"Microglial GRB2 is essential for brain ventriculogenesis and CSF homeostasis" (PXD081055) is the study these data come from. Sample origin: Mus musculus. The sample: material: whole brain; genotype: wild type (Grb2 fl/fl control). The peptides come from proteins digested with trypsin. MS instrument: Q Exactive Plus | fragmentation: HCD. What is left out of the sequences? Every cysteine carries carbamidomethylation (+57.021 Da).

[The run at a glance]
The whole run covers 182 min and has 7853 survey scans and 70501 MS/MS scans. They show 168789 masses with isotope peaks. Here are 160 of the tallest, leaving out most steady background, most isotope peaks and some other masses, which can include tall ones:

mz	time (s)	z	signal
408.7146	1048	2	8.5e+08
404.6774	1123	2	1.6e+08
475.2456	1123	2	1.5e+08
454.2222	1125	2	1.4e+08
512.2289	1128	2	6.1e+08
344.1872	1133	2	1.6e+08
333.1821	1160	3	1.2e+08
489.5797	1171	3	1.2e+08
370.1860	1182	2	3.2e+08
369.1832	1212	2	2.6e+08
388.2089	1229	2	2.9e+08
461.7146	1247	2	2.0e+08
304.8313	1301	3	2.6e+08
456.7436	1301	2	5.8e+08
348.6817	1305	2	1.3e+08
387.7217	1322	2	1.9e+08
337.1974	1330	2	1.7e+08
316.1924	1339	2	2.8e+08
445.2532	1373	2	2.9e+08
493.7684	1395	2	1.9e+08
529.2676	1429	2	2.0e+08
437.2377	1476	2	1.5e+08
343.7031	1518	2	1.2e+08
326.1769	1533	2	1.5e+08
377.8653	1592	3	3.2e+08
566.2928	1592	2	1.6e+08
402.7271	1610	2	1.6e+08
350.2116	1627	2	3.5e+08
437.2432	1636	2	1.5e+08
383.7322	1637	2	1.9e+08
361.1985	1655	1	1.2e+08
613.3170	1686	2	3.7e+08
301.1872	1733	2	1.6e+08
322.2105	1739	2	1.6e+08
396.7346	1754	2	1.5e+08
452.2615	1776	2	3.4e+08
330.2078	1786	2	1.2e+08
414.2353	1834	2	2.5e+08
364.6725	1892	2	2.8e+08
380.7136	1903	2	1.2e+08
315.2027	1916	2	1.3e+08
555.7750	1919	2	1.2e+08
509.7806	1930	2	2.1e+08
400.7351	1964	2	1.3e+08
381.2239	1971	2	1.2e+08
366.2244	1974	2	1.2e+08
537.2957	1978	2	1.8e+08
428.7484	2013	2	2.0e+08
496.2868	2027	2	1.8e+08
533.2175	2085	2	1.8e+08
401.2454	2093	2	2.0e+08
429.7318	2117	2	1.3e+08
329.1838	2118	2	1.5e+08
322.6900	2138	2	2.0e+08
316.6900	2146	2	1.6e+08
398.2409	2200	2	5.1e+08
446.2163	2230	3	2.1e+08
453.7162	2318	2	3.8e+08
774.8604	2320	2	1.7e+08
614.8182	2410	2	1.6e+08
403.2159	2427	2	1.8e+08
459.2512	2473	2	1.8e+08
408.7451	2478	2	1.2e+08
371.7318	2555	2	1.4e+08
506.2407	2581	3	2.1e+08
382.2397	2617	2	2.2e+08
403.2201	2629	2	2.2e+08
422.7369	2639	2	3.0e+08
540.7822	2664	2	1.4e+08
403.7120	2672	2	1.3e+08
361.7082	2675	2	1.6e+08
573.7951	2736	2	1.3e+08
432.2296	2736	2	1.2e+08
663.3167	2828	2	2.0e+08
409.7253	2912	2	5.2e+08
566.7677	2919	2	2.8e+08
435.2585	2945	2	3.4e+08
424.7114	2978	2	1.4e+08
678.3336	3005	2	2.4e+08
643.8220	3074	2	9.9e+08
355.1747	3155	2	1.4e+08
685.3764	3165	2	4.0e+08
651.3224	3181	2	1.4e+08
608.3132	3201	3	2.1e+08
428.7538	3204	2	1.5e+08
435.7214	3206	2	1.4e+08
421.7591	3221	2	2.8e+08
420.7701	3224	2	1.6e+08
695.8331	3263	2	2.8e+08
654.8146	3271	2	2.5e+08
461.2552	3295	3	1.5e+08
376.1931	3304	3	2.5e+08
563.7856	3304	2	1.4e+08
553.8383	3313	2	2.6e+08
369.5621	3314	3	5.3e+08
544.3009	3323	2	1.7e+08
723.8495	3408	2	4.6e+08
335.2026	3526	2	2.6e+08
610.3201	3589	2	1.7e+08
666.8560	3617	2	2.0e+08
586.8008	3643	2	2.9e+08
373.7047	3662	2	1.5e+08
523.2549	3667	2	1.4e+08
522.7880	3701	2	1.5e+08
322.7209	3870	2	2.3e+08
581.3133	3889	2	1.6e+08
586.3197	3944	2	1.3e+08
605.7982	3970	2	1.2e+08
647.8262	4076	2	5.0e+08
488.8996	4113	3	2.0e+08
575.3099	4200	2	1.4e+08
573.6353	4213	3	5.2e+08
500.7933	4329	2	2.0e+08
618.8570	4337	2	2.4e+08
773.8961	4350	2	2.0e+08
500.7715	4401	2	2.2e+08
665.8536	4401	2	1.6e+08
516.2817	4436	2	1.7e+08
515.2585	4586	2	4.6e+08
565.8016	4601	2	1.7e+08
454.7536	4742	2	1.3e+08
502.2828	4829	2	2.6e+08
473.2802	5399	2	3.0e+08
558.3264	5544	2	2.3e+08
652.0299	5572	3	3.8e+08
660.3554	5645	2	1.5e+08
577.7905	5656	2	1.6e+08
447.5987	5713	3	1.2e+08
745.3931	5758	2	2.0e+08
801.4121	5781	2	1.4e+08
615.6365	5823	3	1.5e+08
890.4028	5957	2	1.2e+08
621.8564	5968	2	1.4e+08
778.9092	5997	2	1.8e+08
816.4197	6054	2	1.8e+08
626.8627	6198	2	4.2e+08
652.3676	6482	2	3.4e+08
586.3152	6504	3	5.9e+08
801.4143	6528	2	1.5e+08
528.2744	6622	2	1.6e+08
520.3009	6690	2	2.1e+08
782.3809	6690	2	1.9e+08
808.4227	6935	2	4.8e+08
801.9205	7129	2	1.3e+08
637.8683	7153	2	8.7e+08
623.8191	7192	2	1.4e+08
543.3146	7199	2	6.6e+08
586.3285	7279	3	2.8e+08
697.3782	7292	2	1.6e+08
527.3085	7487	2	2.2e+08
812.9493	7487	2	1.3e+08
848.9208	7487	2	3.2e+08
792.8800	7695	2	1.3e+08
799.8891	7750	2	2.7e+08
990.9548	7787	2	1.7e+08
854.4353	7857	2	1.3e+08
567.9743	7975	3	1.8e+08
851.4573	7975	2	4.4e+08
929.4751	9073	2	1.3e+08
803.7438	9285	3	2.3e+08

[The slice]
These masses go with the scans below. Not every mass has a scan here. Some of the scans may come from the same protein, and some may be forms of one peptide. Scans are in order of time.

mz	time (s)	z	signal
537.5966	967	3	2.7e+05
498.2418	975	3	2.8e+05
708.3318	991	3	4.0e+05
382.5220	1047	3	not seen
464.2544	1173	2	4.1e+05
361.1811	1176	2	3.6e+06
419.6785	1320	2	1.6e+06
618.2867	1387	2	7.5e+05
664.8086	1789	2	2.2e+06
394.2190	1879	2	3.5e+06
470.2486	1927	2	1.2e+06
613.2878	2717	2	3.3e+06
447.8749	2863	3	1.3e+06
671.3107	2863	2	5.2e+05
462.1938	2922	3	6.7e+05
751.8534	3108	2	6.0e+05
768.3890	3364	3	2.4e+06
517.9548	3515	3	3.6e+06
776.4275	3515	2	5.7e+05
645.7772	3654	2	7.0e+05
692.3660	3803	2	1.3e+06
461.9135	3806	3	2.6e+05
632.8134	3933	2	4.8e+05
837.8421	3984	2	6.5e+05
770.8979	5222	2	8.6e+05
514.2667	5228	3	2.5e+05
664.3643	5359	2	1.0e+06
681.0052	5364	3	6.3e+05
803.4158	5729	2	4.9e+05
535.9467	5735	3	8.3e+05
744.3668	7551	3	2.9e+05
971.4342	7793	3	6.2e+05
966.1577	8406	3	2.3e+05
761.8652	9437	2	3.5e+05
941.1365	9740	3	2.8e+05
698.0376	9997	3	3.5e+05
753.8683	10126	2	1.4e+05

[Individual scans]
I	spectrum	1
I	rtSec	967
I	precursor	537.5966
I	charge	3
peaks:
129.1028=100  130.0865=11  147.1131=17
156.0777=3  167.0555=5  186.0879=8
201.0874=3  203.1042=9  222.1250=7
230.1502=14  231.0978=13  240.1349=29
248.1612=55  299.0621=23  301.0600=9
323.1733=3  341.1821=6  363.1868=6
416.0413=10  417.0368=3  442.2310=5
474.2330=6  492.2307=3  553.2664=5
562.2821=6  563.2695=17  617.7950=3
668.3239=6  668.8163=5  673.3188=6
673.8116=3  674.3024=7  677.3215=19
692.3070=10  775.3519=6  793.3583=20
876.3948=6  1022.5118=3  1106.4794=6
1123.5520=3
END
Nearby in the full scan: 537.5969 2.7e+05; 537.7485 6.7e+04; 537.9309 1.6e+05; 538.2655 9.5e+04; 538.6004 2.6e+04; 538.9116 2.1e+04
Interpreted peaks:
129.1028	y1-H2O
130.0865	y1-NH3
147.1131	y1
201.0874	internal EA
203.1042	internal TT
230.1502	a2
231.0978	internal TE
240.1349	b2-H2O
248.1612	y2
341.1821	b3-H2O
363.1868	y3
492.2307	y4
553.2664	y10-H2O++
562.2821	y10++
563.2695	y5
617.7950	y11-H2O++
668.3239	y12-H2O++
668.8163	y12-NH3++
673.3188	b12-H2O++
673.8116	b12-NH3++
674.3024	y6-H2O
677.3215	y12++
692.3070	y6
775.3519	y7-H2O
793.3583	y7
1022.5118	y9
1123.5520	y10
Proposed sequence: EKTETTKTEAEDTK (prob. 0.99)

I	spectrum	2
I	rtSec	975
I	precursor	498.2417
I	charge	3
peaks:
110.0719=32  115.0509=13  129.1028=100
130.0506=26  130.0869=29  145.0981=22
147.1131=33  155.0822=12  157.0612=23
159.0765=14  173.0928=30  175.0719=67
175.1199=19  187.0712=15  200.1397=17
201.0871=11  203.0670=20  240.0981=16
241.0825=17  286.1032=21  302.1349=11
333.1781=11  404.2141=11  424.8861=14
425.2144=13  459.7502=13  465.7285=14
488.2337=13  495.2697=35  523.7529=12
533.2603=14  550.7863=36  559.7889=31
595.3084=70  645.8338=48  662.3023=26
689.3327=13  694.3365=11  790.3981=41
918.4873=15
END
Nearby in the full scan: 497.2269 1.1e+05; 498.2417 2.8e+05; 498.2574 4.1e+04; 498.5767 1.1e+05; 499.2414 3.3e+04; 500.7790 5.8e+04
Interpreted peaks:
129.1028	y1-H2O
130.0869	y1-NH3
145.0981	internal TA-CO
147.1131	y1
155.0822	internal TA-H2O
159.0765	internal GE-CO
173.0928	internal TA
175.0719	a2
187.0712	internal GE
200.1397	internal AK
201.0871	internal AE
203.0670	b2
286.1032	b3-H2O
302.1349	internal TAE
333.1781	y3
404.2141	y4
459.7502	y8++
495.2697	y9++
533.2603	y5
550.7863	y10-H2O++
559.7889	y10++
595.3084	y11++
645.8338	y12++
662.3023	y6
790.3981	y7
918.4873	y8
Proposed sequence: DSTAEAKKEEAGEK (prob. 0.99)

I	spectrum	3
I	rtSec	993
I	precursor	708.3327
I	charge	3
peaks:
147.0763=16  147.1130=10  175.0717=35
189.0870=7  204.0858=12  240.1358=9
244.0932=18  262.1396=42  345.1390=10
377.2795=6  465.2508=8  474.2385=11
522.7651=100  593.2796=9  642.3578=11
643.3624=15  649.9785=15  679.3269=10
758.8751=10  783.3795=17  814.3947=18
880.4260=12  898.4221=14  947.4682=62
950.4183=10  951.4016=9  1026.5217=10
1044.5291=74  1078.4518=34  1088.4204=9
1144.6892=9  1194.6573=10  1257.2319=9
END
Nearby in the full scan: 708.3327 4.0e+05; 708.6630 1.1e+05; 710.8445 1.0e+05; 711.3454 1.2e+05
Interpreted peaks:
147.0763	a2
147.1130	y1
175.0717	b2
189.0870	internal ST
244.0932	b3-H2O
262.1396	y2
345.1390	b4-H2O
474.2385	y8++
522.7651	y9++
593.2796	y5
649.9785	y17+++
758.8751	y13++
814.3947	y14-NH3++
880.4260	y15++
947.4682	y8
950.4183	b9
1026.5217	y9-H2O
1044.5291	y9
1078.4518	b10
Proposed sequence: SSSTDQKESQPPEKTTEDK isolated at M+1 (prob. 0.99)

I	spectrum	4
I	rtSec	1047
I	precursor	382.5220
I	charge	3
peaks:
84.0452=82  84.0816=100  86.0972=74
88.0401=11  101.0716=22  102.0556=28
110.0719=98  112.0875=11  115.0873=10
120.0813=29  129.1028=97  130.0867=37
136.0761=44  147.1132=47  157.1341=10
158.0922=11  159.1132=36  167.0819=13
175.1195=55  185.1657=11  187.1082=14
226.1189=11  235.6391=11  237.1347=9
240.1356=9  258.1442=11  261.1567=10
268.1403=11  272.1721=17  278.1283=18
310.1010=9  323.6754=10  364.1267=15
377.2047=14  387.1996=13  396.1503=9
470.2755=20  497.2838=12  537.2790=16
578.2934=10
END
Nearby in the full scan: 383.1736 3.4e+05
Interpreted peaks:
84.0452	immonium E-H2O
84.0816	immonium K-NH3
102.0556	immonium E
129.1028	y1-H2O
130.0867	y1-NH3
147.1132	y1
187.1082	y3++
240.1356	b2-H2O
258.1442	b2
Proposed sequence: KEEM(ox)PAAPEK (prob. 0.90)

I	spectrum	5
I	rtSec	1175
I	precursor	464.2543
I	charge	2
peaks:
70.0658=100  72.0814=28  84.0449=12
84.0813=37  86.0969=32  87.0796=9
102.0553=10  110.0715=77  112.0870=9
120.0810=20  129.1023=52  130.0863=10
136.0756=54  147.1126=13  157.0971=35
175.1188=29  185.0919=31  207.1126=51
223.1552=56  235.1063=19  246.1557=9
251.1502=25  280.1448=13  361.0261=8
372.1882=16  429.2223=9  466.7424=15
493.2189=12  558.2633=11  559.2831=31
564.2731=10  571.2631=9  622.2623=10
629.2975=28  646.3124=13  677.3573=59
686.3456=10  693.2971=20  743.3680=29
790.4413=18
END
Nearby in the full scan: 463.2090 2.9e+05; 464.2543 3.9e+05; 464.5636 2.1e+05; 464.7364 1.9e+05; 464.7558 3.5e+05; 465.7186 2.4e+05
Interpreted peaks:
86.0969	immonium L/I
110.0715	immonium H
112.0870	immonium R-NH3
175.1188	y1
223.1552	a2
251.1502	b2
564.2731	y5
677.3573	y6
790.4413	y7
Proposed sequence: HIINTSSR (prob. 0.98)

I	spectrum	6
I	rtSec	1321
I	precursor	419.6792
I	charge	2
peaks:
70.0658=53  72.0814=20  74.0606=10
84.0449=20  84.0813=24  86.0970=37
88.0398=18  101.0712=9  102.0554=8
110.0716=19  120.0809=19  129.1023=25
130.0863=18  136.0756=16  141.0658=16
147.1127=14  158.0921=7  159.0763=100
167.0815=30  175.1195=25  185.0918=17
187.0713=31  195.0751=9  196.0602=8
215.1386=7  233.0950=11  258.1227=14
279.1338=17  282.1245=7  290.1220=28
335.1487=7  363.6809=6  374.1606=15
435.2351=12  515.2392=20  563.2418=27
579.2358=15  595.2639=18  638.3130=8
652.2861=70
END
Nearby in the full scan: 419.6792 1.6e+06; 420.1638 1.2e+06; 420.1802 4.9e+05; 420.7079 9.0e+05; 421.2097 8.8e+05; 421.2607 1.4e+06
Interpreted peaks:
70.0658	immonium P
88.0398	a1
136.0756	immonium Y
159.0763	a2
187.0713	b2
279.1338	y2
374.1606	internal GCR
435.2351	y3
595.2639	y4
652.2861	y5
Proposed sequence: DAGCRPY (prob. 0.95)

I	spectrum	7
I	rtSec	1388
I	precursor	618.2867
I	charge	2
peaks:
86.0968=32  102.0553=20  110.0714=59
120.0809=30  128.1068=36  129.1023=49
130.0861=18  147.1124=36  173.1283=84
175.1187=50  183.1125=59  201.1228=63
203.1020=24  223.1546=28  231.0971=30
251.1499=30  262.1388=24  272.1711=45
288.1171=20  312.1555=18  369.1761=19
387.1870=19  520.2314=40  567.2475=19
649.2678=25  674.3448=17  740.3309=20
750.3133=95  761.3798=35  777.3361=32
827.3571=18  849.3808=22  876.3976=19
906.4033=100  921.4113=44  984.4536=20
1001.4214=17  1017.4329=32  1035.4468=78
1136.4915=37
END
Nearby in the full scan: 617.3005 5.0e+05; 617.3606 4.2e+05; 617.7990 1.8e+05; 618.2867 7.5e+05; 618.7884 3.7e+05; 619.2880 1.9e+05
Interpreted peaks:
102.0553	immonium E
129.1023	y1-H2O
130.0861	y1-NH3
147.1124	y1
173.1283	a2
183.1125	b2-H2O
201.1228	b2
203.1020	internal TE-CO
231.0971	internal TE
262.1388	y2
288.1171	internal TEG
312.1555	b3-H2O
369.1761	b4-H2O
387.1870	b4
649.2678	y5
750.3133	y6
849.3808	y7
906.4033	y8
1017.4329	y9-H2O
1035.4468	y9
1136.4915	y10
Proposed sequence: VTEGVTEEEDK (prob. 0.99)

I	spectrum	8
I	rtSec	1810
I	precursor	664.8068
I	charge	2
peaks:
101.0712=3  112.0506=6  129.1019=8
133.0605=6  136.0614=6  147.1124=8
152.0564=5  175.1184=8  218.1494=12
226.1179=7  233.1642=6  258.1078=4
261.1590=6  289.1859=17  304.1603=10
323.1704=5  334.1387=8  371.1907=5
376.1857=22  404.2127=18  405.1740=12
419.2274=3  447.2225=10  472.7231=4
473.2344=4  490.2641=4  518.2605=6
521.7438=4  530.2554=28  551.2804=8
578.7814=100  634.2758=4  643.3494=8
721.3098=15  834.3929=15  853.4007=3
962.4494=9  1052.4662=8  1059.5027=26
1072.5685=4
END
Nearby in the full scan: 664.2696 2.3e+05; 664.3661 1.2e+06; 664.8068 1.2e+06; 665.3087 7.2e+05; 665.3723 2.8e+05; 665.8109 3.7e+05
Interpreted peaks:
101.0712	immonium Q
175.1184	y1
226.1179	internal PQ
304.1603	y2
323.1704	internal PPQ
472.7231	y8-H2O++
521.7438	y9-NH3++
530.2554	y9++
578.7814	y10++
634.2758	y5
721.3098	y6
834.3929	y7
962.4494	y8
1059.5027	y9
Proposed sequence: GDPPQLSNSEER (prob. 0.99)

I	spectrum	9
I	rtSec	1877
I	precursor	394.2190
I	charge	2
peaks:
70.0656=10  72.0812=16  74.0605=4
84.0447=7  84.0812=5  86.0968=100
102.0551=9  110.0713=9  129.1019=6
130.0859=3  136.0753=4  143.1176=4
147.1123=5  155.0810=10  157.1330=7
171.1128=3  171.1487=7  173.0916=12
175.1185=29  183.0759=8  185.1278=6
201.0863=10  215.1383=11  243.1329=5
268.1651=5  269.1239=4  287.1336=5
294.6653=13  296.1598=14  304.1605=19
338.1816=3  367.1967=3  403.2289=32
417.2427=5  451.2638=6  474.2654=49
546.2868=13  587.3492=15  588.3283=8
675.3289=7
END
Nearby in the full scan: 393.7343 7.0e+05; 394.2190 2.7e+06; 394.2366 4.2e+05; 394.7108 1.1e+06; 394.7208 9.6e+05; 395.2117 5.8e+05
Interpreted peaks:
72.0812	immonium V
84.0447	immonium E-H2O
86.0968	immonium L/I
102.0551	a1
143.1176	internal AV-CO
157.1330	internal AL-CO
171.1128	internal AV
173.0916	a2
175.1185	y1
183.0759	b2-H2O
185.1278	internal AL
201.0863	b2
287.1336	y2-NH3
296.1598	b3-H2O
304.1605	y2
367.1967	b4-H2O
403.2289	y3
474.2654	y4
587.3492	y5
Proposed sequence: EALAVER (prob. 0.99)

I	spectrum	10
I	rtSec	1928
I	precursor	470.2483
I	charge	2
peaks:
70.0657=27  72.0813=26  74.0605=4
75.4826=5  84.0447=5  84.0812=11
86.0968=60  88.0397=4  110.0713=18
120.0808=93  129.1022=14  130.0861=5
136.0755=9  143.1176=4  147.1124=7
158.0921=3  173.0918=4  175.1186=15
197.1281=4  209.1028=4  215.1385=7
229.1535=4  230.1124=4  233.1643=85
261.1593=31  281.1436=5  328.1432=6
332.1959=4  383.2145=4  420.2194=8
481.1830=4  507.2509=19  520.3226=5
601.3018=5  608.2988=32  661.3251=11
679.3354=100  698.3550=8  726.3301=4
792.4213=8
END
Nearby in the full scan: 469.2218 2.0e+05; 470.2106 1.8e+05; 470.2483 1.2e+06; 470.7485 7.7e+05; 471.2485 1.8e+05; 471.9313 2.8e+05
Interpreted peaks:
74.0605	immonium T
86.0968	immonium L/I
120.0808	immonium F
158.0921	y1-NH3
173.0918	internal AT
175.1186	y1
233.1643	a2
261.1593	b2
332.1959	b3
420.2194	y4
507.2509	y5
608.2988	y6
661.3251	y7-H2O
679.3354	y7
792.4213	y8
Proposed sequence: FLATSSTGR (prob. 0.99)

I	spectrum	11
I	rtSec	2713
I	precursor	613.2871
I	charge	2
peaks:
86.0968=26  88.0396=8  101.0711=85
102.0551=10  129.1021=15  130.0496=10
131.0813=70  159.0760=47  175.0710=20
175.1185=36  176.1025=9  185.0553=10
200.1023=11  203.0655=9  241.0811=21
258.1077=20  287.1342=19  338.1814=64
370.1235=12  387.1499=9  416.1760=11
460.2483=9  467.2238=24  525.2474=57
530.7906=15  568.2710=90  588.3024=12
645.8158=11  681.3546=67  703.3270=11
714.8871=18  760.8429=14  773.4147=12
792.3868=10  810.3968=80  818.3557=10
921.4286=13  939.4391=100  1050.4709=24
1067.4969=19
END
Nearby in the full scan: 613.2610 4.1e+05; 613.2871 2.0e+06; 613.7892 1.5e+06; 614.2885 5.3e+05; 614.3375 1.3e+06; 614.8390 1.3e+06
Interpreted peaks:
86.0968	immonium L/I
101.0711	immonium Q
102.0551	immonium E
131.0813	a2
159.0760	b2
175.1185	y1
200.1023	internal AQ
258.1077	internal QE
287.1342	b3
338.1814	y2
387.1499	internal QEE
416.1760	b4
467.2238	y3
525.2474	y8-H2O++
568.2710	y4
681.3546	y5
792.3868	y6-H2O
810.3968	y6
921.4286	y7-H2O
939.4391	y7
1050.4709	y8-NH3
1067.4969	y8
Proposed sequence: SAQEEITEYR (prob. 0.99)

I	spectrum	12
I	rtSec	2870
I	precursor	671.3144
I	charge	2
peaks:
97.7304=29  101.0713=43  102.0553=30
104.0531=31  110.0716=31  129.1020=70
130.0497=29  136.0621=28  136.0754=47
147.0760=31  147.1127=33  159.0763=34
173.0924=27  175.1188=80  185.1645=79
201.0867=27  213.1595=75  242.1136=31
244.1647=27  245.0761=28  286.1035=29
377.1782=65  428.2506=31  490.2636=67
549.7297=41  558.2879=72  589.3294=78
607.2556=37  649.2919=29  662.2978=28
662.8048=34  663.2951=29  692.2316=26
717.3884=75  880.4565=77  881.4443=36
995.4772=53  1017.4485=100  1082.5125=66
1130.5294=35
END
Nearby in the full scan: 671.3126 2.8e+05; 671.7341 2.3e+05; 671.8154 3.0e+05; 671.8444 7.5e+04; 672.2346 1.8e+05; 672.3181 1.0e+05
Interpreted peaks:
101.0713	immonium Q
136.0754	immonium Y
159.0763	b2
175.1188	y1
242.1136	b3-H2O
377.1782	y3
428.2506	internal QVIS
490.2636	y4
589.3294	y5
662.8048	precursor-NH3++
717.3884	y6
880.4565	y7
995.4772	y8
1082.5125	y9
Proposed sequence: ASTSDYQVISDR (prob. 0.90)

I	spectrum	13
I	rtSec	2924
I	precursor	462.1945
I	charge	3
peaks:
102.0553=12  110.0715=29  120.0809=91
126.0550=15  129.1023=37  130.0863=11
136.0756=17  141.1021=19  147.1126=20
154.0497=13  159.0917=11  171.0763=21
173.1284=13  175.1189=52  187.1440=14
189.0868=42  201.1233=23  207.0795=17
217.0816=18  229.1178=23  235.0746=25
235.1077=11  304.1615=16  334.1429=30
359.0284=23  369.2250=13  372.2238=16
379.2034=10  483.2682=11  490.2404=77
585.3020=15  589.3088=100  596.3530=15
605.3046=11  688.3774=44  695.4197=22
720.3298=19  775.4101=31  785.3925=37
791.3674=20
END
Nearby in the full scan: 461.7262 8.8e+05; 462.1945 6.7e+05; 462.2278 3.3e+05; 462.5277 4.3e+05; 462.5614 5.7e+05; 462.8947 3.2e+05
Interpreted peaks:
102.0553	immonium E
110.0715	immonium H
120.0809	immonium F
129.1023	y1-H2O
130.0863	y1-NH3
147.1126	y1
189.0868	a2
217.0816	b2
605.3046	y5
720.3298	y6
791.3674	y7
Proposed sequence: SEDDFADFHSSK (prob. 0.90)

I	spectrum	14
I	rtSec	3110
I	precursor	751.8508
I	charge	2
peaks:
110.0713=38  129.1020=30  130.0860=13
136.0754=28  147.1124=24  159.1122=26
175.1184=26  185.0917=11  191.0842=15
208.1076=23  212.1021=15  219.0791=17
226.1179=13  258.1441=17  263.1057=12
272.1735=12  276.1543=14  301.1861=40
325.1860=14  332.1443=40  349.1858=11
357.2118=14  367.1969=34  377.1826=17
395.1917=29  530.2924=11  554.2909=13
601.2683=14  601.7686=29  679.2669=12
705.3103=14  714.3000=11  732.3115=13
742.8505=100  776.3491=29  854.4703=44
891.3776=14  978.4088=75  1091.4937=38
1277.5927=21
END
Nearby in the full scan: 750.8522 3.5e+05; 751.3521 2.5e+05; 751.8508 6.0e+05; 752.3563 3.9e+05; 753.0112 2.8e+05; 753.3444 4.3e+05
Interpreted peaks:
175.1184	y1
185.0917	internal PS
208.1076	b2-H2O
226.1179	b2
395.1917	b4-NH3
705.3103	y7
742.8505	precursor-H2O++
776.3491	y8
891.3776	y9
978.4088	y10
1091.4937	y11
1277.5927	y13
Proposed sequence: QPSVISDASAAEGDR (prob. 0.90)

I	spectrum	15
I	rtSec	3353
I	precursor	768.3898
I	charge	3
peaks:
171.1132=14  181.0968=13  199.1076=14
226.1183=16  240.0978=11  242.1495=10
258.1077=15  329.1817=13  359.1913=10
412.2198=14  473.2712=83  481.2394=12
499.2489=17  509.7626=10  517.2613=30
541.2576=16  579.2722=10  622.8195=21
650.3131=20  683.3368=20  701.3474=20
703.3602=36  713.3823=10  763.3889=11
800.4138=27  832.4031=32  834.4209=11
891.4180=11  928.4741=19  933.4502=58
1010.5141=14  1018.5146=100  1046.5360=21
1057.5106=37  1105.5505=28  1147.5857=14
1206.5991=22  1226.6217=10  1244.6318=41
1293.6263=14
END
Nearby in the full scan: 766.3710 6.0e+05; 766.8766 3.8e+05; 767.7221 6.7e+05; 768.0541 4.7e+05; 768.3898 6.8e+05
Interpreted peaks:
359.1913	y3
713.3823	y6
891.4180	y17-H2O++
1010.5141	y9
1293.6263	b13
Proposed sequence: VPLPPTDTSAQADPEAPEKPDK (prob. 0.60)

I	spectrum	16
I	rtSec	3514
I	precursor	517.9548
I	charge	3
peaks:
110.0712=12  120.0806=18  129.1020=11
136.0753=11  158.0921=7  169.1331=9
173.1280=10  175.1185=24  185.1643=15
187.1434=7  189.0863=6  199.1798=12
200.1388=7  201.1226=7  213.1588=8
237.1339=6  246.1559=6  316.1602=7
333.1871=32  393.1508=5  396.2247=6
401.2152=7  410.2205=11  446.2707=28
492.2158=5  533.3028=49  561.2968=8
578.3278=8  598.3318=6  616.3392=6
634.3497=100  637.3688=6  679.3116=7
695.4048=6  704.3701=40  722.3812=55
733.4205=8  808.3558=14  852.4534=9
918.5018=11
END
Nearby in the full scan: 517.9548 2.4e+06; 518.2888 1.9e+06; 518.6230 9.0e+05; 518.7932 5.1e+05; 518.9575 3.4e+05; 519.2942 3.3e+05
Interpreted peaks:
110.0712	immonium H
158.0921	y1-NH3
173.1280	internal VT-CO
175.1185	y1
185.1643	a2
189.0863	internal TS
201.1226	internal VT
213.1588	b2
237.1339	internal VH
246.1559	y2
316.1602	y3-NH3
333.1871	y3
401.2152	b8-H2O++
410.2205	b8++
446.2707	y4
533.3028	y5
578.3278	b5
616.3392	y6-H2O
634.3497	y6
704.3701	b7-H2O
722.3812	b7
733.4205	y7
918.5018	b9
Proposed sequence: LVVHEGSPVTSISAR (prob. 0.99)

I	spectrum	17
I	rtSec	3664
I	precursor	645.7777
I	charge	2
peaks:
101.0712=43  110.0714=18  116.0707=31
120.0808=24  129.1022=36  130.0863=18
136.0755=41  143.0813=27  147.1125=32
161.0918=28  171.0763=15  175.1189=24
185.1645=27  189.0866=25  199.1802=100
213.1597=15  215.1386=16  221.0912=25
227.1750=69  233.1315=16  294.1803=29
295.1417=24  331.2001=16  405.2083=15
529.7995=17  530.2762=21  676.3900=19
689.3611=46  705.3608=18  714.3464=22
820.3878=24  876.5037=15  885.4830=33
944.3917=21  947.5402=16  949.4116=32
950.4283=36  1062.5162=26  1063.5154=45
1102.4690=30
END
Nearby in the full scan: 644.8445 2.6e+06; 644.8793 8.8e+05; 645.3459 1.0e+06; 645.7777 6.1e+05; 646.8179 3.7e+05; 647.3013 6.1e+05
Interpreted peaks:
120.0808	immonium F
129.1022	y1-H2O
130.0863	y1-NH3
147.1125	y1
161.0918	a2
171.0763	b2-H2O
189.0866	b2
294.1803	y2
714.3464	y6
944.3917	y8
1102.4690	y10
Proposed sequence: STGTDDGFTDFK (prob. 0.90)

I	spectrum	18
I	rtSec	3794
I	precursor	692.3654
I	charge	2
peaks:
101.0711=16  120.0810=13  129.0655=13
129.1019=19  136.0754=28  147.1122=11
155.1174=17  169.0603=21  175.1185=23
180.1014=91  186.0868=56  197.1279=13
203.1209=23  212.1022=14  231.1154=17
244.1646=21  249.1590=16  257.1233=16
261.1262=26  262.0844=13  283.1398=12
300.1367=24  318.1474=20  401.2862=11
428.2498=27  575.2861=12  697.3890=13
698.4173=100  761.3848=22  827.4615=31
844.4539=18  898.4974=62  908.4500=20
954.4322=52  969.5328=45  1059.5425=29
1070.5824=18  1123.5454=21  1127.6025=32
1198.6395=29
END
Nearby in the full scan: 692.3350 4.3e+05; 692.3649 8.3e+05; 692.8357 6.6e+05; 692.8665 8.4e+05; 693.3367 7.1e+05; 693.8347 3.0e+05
Interpreted peaks:
101.0711	immonium Q
129.0655	internal AG
169.0603	b2-NH3
175.1185	y1
186.0868	b2
257.1233	b3
401.2862	y3
698.4173	y6
827.4615	y7
898.4974	y8
969.5328	y9
1070.5824	y10
1127.6025	y11
1198.6395	y12
Proposed sequence: GQAGTAAEPAELIR (prob. 0.99)
Probable second peptide in the scan: IM(ox)NTFSVM(ox)PSPK (2+, m/z 692.33): y1 147.1122, y2 244.1646, b2 261.1262, y4 428.2498, y5 575.2861, y7 761.3848, y8 908.4500, y10 1123.5454

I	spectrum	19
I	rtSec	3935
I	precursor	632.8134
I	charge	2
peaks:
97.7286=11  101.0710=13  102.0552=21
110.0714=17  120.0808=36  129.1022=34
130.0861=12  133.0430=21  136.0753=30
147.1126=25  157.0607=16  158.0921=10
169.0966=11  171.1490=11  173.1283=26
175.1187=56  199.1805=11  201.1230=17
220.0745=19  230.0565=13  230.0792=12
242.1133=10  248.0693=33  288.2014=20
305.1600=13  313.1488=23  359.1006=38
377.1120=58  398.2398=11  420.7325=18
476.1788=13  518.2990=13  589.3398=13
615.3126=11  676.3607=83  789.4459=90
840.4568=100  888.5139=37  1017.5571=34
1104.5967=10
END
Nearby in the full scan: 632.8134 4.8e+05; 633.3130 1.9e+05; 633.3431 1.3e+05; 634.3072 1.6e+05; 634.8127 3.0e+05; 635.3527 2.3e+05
Interpreted peaks:
102.0552	immonium E
133.0430	a1
158.0921	y1-NH3
173.1283	internal LS-CO
175.1187	y1
201.1230	internal LS
220.0745	a2
230.0565	b2-H2O
248.0693	b2
288.2014	y2
359.1006	b3-H2O
377.1120	b3
476.1788	b4
676.3607	y6
789.4459	y7
888.5139	y8
1017.5571	y9
1104.5967	y10
Proposed sequence: CSEVLSATELR (prob. 0.99)

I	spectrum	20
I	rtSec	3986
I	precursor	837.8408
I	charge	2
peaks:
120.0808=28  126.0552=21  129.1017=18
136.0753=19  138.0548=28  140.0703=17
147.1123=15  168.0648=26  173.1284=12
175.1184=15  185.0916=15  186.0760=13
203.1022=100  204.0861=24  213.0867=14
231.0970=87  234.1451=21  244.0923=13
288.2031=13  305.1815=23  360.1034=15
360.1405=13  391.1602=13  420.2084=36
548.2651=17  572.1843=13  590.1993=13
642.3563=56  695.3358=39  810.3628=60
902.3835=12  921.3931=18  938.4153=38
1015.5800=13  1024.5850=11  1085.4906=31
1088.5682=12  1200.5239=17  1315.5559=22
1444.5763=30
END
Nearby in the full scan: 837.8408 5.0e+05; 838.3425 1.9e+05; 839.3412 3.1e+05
Interpreted peaks:
120.0808	immonium F
129.1017	y1-H2O
147.1123	y1
203.1022	a2
213.0867	b2-H2O
231.0970	b2
234.1451	y2
244.0923	internal QD
305.1815	y3
360.1034	internal EDD
360.1405	b3
391.1602	internal DFQ
420.2084	y4
548.2651	y5
572.1843	b5-H2O
590.1993	b5
695.3358	y6
810.3628	y7
921.3931	y8-NH3
938.4153	y8
1085.4906	y9
1200.5239	y10
1315.5559	y11
1444.5763	y12
Proposed sequence: TEEDDFQDFQDASK (prob. 0.99)

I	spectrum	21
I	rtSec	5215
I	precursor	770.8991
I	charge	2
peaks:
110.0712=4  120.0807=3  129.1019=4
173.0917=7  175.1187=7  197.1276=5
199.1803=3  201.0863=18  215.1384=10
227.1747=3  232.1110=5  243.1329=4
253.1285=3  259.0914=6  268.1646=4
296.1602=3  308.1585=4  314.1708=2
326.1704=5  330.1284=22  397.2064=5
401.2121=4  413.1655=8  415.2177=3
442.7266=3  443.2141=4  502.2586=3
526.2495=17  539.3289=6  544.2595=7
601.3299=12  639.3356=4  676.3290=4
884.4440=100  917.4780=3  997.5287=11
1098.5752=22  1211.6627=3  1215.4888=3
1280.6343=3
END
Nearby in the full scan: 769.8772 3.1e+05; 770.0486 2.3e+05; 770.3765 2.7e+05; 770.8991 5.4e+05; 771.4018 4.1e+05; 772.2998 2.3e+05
Interpreted peaks:
173.0917	a2
175.1187	y1
197.1276	internal IT-H2O
201.0863	b2
215.1384	internal IT
243.1329	internal EI
259.0914	internal EE
330.1284	b3
397.2064	internal IPAD
401.2121	y3
415.2177	a4
442.7266	y8++
443.2141	b4
502.2586	y4
526.2495	b5-H2O
544.2595	b5
601.3299	y5
639.3356	b6-H2O
884.4440	y8
997.5287	y9
1098.5752	y10
1211.6627	y11
Proposed sequence: AEEITIPADVTPER (prob. 0.99)

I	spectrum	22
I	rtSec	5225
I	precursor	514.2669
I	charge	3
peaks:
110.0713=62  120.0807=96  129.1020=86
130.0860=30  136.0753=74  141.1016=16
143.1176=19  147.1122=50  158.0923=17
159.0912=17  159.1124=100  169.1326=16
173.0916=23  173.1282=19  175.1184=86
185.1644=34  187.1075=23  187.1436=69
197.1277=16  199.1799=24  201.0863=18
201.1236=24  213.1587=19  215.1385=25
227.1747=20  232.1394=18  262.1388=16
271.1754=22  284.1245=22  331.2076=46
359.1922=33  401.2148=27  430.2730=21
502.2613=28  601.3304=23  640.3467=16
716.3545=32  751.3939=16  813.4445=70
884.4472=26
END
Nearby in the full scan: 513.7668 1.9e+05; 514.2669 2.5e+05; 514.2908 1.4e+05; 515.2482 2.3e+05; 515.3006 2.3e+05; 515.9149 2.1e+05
Same neutral mass as scan 21, at another charge and at about the same time. Recurring here: that scan's b2, y1, y3, y4, y5 and y8.
Interpreted peaks:
158.0923	y1-NH3
173.0916	a2
175.1184	y1
201.0863	b2
401.2148	y3
502.2613	y4
601.3304	y5
716.3545	y6
884.4472	y8
Proposed sequence: AEEITIPADVTPER (prob. 0.99)

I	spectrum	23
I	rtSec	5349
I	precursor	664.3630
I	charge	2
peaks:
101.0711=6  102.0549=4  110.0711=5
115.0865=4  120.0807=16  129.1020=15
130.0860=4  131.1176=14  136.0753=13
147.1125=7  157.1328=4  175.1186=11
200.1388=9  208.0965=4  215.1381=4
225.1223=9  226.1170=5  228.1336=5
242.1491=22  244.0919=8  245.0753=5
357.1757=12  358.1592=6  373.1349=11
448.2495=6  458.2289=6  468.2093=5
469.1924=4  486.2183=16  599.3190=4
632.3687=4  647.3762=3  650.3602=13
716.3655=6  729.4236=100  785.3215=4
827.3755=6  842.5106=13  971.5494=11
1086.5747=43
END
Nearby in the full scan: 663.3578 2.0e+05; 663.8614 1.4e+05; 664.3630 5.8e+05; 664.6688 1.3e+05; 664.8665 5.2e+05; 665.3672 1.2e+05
Interpreted peaks:
101.0711	immonium Q
102.0549	immonium E
175.1186	y1
225.1223	b2-NH3
242.1491	b2
244.0919	internal QD
245.0753	internal DE
357.1757	b3
358.1592	internal DEI
373.1349	internal QDE
448.2495	y4
468.2093	b4-H2O
469.1924	b4-NH3
486.2183	b4
632.3687	y6
729.4236	y7
842.5106	y8
971.5494	y9
1086.5747	y10
Proposed sequence: IQDEIPALSVSR (prob. 0.99)

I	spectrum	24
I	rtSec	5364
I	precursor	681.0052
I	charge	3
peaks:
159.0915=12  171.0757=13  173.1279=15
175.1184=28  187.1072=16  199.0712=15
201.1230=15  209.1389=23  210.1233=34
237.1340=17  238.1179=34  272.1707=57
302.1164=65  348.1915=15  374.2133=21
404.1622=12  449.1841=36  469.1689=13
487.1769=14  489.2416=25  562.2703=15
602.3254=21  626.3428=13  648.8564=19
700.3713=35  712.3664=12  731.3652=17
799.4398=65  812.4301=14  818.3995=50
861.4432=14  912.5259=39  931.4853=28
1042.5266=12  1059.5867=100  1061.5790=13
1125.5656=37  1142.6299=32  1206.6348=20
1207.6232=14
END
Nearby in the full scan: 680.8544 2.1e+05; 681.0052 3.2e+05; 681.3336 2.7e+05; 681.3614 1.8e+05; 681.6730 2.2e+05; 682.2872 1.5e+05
Interpreted peaks:
175.1184	y1
199.0712	b2-H2O
374.2133	y3
487.1769	b5-H2O
489.2416	y4
602.3254	y5
712.3664	y12++
731.3652	b7
812.4301	y14++
818.3995	y7
931.4853	y8
1042.5266	y9-NH3
Proposed sequence: ESSNSLLNHQLSEIDQAR (prob. 0.99)

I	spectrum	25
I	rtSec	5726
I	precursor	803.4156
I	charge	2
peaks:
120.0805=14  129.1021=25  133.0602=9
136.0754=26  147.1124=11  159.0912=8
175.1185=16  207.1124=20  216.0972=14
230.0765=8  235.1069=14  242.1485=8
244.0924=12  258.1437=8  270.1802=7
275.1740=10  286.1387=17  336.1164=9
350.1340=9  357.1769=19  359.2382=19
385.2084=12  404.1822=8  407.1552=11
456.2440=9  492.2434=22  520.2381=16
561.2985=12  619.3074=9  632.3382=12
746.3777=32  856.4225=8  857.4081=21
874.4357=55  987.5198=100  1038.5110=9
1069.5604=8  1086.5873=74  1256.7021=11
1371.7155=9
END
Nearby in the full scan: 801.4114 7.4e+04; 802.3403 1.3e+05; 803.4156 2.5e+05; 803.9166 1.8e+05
Interpreted peaks:
136.0754	immonium Y
175.1185	y1
207.1124	a2
235.1069	b2
242.1485	internal IQ
270.1802	internal GLV
286.1387	internal DGL
336.1164	internal YDG
350.1340	b3
359.2382	y3
385.2084	internal DGLV
407.1552	b4
492.2434	a5
520.2381	b5
561.2985	y5
619.3074	b6
632.3382	y6
746.3777	y7
856.4225	y8-H2O
857.4081	y8-NH3
874.4357	y8
987.5198	y9
1069.5604	y10-NH3
1086.5873	y10
1256.7021	y12
1371.7155	y13
Proposed sequence: AYDGLVIQNASDIAR (prob. 0.99)

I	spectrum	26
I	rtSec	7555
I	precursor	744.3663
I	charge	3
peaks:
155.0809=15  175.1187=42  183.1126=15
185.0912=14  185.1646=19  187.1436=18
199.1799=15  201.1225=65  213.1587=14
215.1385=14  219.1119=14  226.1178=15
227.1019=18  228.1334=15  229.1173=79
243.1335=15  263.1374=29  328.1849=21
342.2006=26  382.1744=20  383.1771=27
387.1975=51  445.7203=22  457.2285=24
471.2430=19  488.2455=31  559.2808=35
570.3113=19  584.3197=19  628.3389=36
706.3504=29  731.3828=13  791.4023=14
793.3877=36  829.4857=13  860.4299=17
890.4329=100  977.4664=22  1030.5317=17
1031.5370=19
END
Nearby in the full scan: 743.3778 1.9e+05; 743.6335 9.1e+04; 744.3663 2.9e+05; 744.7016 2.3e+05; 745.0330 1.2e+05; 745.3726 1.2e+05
Interpreted peaks:
175.1187	y1
185.0912	internal SP
201.1225	a2
215.1385	internal EI-CO
219.1119	internal FA
228.1334	internal LN
229.1173	b2
243.1335	internal EI
328.1849	b3
342.2006	internal VEI
387.1975	y3
445.7203	y8++
457.2285	b4
471.2430	internal EVEI
488.2455	y4
559.2808	y5
570.3113	b5
706.3504	y6
793.3877	y7
890.4329	y8
977.4664	y9
Proposed sequence: VEVEILDLNDNSPSFATPDR (prob. 0.99)

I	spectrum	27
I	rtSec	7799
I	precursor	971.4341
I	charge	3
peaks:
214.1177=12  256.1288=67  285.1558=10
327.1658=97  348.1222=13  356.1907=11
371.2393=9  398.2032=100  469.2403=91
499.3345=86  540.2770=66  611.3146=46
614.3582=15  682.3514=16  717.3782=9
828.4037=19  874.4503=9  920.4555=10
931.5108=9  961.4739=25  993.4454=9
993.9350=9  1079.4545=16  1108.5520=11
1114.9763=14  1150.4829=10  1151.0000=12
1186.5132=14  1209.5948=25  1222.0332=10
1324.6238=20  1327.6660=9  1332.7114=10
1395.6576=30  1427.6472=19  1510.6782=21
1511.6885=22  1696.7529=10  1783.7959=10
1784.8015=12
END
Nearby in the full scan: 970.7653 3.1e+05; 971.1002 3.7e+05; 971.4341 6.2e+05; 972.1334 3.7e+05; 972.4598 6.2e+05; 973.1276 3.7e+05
Interpreted peaks: nothing assigned
Proposed sequence: unassigned

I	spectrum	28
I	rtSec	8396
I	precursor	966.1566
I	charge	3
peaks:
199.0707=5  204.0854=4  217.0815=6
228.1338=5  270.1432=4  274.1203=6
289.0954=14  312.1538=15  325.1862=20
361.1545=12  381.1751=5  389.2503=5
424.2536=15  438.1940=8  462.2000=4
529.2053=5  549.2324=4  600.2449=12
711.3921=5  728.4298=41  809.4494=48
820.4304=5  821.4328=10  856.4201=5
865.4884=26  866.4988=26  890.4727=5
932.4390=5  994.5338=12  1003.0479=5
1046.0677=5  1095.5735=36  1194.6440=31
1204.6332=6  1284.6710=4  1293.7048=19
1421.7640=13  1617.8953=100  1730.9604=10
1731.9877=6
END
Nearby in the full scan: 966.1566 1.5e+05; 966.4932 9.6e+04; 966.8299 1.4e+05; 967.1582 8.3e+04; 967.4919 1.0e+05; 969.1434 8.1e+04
Interpreted peaks:
199.0707	b2-H2O
217.0815	b2
228.1338	internal VQ
274.1203	internal LC
289.0954	internal CGA
312.1538	b3-H2O
325.1862	internal PVQ
361.1545	internal SLC
389.2503	y3
424.2536	internal PVQV
462.2000	internal TSCL
529.2053	b5-H2O
600.2449	b6-H2O
711.3921	y12++
728.4298	y6
809.4494	y14++
865.4884	y7
866.4988	y7 13C
994.5338	y8
1046.0677	y18++
1095.5735	y9
1194.6440	y10
1293.7048	y11
1421.7640	y12
1617.8953	y14
1730.9604	y15
Proposed sequence: ESLCGASTSCLLPVQVVTEHPLELTR (prob. 0.90)

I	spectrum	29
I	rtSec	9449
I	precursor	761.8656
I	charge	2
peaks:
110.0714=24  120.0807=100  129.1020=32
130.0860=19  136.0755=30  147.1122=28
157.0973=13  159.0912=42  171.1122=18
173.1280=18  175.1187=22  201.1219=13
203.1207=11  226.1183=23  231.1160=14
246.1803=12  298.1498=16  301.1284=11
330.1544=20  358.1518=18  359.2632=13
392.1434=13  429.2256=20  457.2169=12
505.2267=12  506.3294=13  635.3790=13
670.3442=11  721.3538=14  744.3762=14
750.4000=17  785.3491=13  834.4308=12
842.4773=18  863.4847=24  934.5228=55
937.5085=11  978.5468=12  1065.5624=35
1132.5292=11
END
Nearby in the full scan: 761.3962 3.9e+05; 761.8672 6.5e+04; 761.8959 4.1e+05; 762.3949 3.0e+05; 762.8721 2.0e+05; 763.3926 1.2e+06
Interpreted peaks:
120.0807	immonium F
129.1020	y1-H2O
130.0860	y1-NH3
147.1122	y1
226.1183	b3-H2O
721.3538	y7-CH4SO
785.3491	y7
834.4308	y8-CH4SO
1132.5292	y10
Proposed sequence: GSVFSFLFDM(ox)ATGK (prob. 0.60)

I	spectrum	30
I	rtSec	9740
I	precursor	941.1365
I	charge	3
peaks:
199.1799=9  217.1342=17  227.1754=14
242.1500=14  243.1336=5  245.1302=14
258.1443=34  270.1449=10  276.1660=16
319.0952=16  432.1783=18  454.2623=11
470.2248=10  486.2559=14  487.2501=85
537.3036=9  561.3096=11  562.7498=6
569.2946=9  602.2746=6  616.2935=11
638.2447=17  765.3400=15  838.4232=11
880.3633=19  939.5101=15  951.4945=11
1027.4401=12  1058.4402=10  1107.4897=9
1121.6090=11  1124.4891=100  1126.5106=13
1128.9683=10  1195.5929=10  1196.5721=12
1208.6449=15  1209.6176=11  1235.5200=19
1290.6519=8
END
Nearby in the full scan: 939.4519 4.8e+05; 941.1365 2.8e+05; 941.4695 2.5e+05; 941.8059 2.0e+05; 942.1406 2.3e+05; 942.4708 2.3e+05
Interpreted peaks:
199.1799	internal II-CO
217.1342	internal ML-CO
227.1754	internal II
242.1500	internal LQ
245.1302	internal ML
258.1443	b3
432.1783	y7-NH3++
454.2623	internal PGSIV
470.2248	y4-NH3
486.2559	b5
487.2501	y4
562.7498	y9++
602.2746	y5
638.2447	internal PFDYD
765.3400	y6
880.3633	y7
939.5101	b10
1027.4401	y8
1121.6090	b12-H2O
1124.4891	y9
1208.6449	b13-H2O
1235.5200	y10-NH3
Proposed sequence: SGIIDPGSIVTVSVMLQPFDYDPNEK (prob. 0.90)

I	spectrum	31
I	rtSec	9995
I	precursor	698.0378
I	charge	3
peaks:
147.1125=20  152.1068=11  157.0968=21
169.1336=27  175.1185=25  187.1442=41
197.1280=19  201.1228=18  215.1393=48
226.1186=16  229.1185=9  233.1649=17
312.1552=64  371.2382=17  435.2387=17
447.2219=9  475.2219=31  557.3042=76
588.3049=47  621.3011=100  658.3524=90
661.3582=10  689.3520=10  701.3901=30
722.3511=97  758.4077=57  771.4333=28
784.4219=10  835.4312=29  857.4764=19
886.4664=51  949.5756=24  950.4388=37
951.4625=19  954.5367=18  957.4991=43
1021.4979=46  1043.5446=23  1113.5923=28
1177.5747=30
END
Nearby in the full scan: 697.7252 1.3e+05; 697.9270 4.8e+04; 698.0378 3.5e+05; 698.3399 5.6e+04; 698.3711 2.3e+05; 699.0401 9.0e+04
Interpreted peaks:
175.1185	y1
187.1442	a2
197.1280	b2-H2O
215.1393	b2
312.1552	internal PVD
371.2382	y3-CH4SO
435.2387	y3
475.2219	internal PVDY
557.3042	y5-CH4SO
588.3049	internal PVDYL
621.3011	y5
658.3524	y6-CH4SO
661.3582	a6
689.3520	b6
701.3901	internal PVDYLL
722.3511	y6
771.4333	y7-CH4SO
784.4219	b7-H2O
835.4312	y7
886.4664	y8-CH4SO
954.5367	b9-H2O
957.4991	y9-CH4SO
1021.4979	y9
1113.5923	y11-CH4SO
1177.5747	y11
Proposed sequence: LTPVDYLLGVADLTGELM(ox)R (prob. 0.99)

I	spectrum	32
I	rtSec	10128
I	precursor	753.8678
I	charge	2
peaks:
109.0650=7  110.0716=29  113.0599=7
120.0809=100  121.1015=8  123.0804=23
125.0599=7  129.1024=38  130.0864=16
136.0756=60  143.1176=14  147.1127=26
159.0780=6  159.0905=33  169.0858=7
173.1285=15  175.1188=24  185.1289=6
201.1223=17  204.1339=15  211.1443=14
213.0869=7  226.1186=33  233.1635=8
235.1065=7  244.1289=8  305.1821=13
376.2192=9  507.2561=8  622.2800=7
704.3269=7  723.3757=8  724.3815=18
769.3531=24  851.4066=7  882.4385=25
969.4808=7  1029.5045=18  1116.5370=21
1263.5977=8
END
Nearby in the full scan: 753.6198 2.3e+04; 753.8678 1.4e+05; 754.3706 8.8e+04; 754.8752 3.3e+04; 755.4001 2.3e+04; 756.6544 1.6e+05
Interpreted peaks:
120.0809	immonium F
129.1024	y1-H2O
130.0864	y1-NH3
147.1127	y1
159.0780	internal TG
204.1339	y2
226.1186	b3-H2O
235.1065	internal FS
244.1289	b3
305.1821	y3
376.2192	y4
507.2561	y5
622.2800	y6
769.3531	y7
882.4385	y8
1029.5045	y9
1116.5370	y10
1263.5977	y11
Proposed sequence: GSVFSFLFDMATGK (prob. 0.99)

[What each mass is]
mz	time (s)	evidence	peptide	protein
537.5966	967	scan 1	EKTETTKTEAEDTK	Nefh
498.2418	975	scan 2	DSTAEAKKEEAGEK	Nefh
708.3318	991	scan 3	SSSTDQKESQPPEKTTEDK isolated at M+1	Nefh
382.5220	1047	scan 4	KEEM(ox)PAAPEK	Nefh
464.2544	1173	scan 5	HIINTSSR	Pdzd8
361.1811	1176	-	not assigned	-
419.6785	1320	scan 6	DAGCRPY	Map2k4
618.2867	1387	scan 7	VTEGVTEEEDK	Nefh
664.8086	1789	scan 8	GDPPQLSNSEER	Map2k4
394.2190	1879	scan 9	EALAVER	Lonp1
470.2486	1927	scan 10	FLATSSTGR	Cbarp
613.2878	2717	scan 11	SAQEEITEYR	Nefh
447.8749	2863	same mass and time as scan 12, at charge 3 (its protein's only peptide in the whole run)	ASTSDYQVISDR	Nup35 (rests on one peptide)
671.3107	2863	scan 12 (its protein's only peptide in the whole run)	ASTSDYQVISDR	Nup35 (rests on one peptide)
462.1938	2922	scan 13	SEDDFADFHSSK	Synrg
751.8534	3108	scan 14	QPSVISDASAAEGDR	Kazn
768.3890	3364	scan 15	VPLPPTDTSAQADPEAPEKPDK (uncertain)	Pdzd8, if the peptide is right
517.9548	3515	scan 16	LVVHEGSPVTSISAR	Wdr13
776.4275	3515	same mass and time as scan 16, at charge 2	LVVHEGSPVTSISAR	Wdr13
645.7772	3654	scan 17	STGTDDGFTDFK	Synrg
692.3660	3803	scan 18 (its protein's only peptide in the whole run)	GQAGTAAEPAELIR	Ttc9 (rests on one peptide)
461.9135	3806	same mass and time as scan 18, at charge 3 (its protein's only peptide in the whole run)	GQAGTAAEPAELIR	Ttc9 (rests on one peptide)
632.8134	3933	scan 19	CSEVLSATELR	Kazn
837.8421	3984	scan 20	TEEDDFQDFQDASK	Synrg
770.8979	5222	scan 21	AEEITIPADVTPER	Rhot1
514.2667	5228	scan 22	AEEITIPADVTPER	Rhot1
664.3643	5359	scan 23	IQDEIPALSVSR	Psmc4
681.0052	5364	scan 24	ESSNSLLNHQLSEIDQAR	Hbs1l
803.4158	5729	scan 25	AYDGLVIQNASDIAR	Nyap2
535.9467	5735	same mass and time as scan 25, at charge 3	AYDGLVIQNASDIAR	Nyap2
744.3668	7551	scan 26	VEVEILDLNDNSPSFATPDR	Pcdhgc5
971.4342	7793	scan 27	not assigned	-
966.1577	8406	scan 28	ESLCGASTSCLLPVQVVTEHPLELTR	Pcdhgc5
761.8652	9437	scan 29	GSVFSFLFDM(ox)ATGK (uncertain)	Wdr13, if the peptide is right
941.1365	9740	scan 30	SGIIDPGSIVTVSVMLQPFDYDPNEK	Vapa
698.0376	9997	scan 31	LTPVDYLLGVADLTGELM(ox)R	Tsnax
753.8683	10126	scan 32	GSVFSFLFDMATGK	Wdr13

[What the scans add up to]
- Scans 1, 2, 3, 4, 7 and 11: 6 peptides of Neurofilament heavy polypeptide (Nefh, P19246). These scans cover residues 311-320, 464-474, 946-959, 983-996, 1011-1020 and 1066-1084 of its 1090 residues.
- Scans 6 and 8: 2 peptides of Dual specificity mitogen-activated protein kinase kinase 4 (Map2k4, P47809). These scans cover residues 261-267 and 321-332 of its 397 residues.
- Scans 13, 17 and 20: 3 peptides of Synergin gamma (Synrg, Q5SV85). These scans cover residues 451-464, 559-570 and 764-775 of its 1306 residues.
- Scans 14 and 19: 2 peptides of Kazrin (Kazn, Q69ZS8). These scans cover residues 116-126 and 320-334 of its 779 residues.
- Scans 16 and 32: 2 peptides of WD repeat-containing protein 13 (Wdr13, Q91V09). These scans cover residues 326-339 and 346-360 of its 485 residues. Scan 29 may belong here too.
- Scans 26 and 28: 2 peptides of Protocadherin gamma-C5 (Pcdhgc5, Q91XW9). These scans cover residues 93-138 of its 944 residues.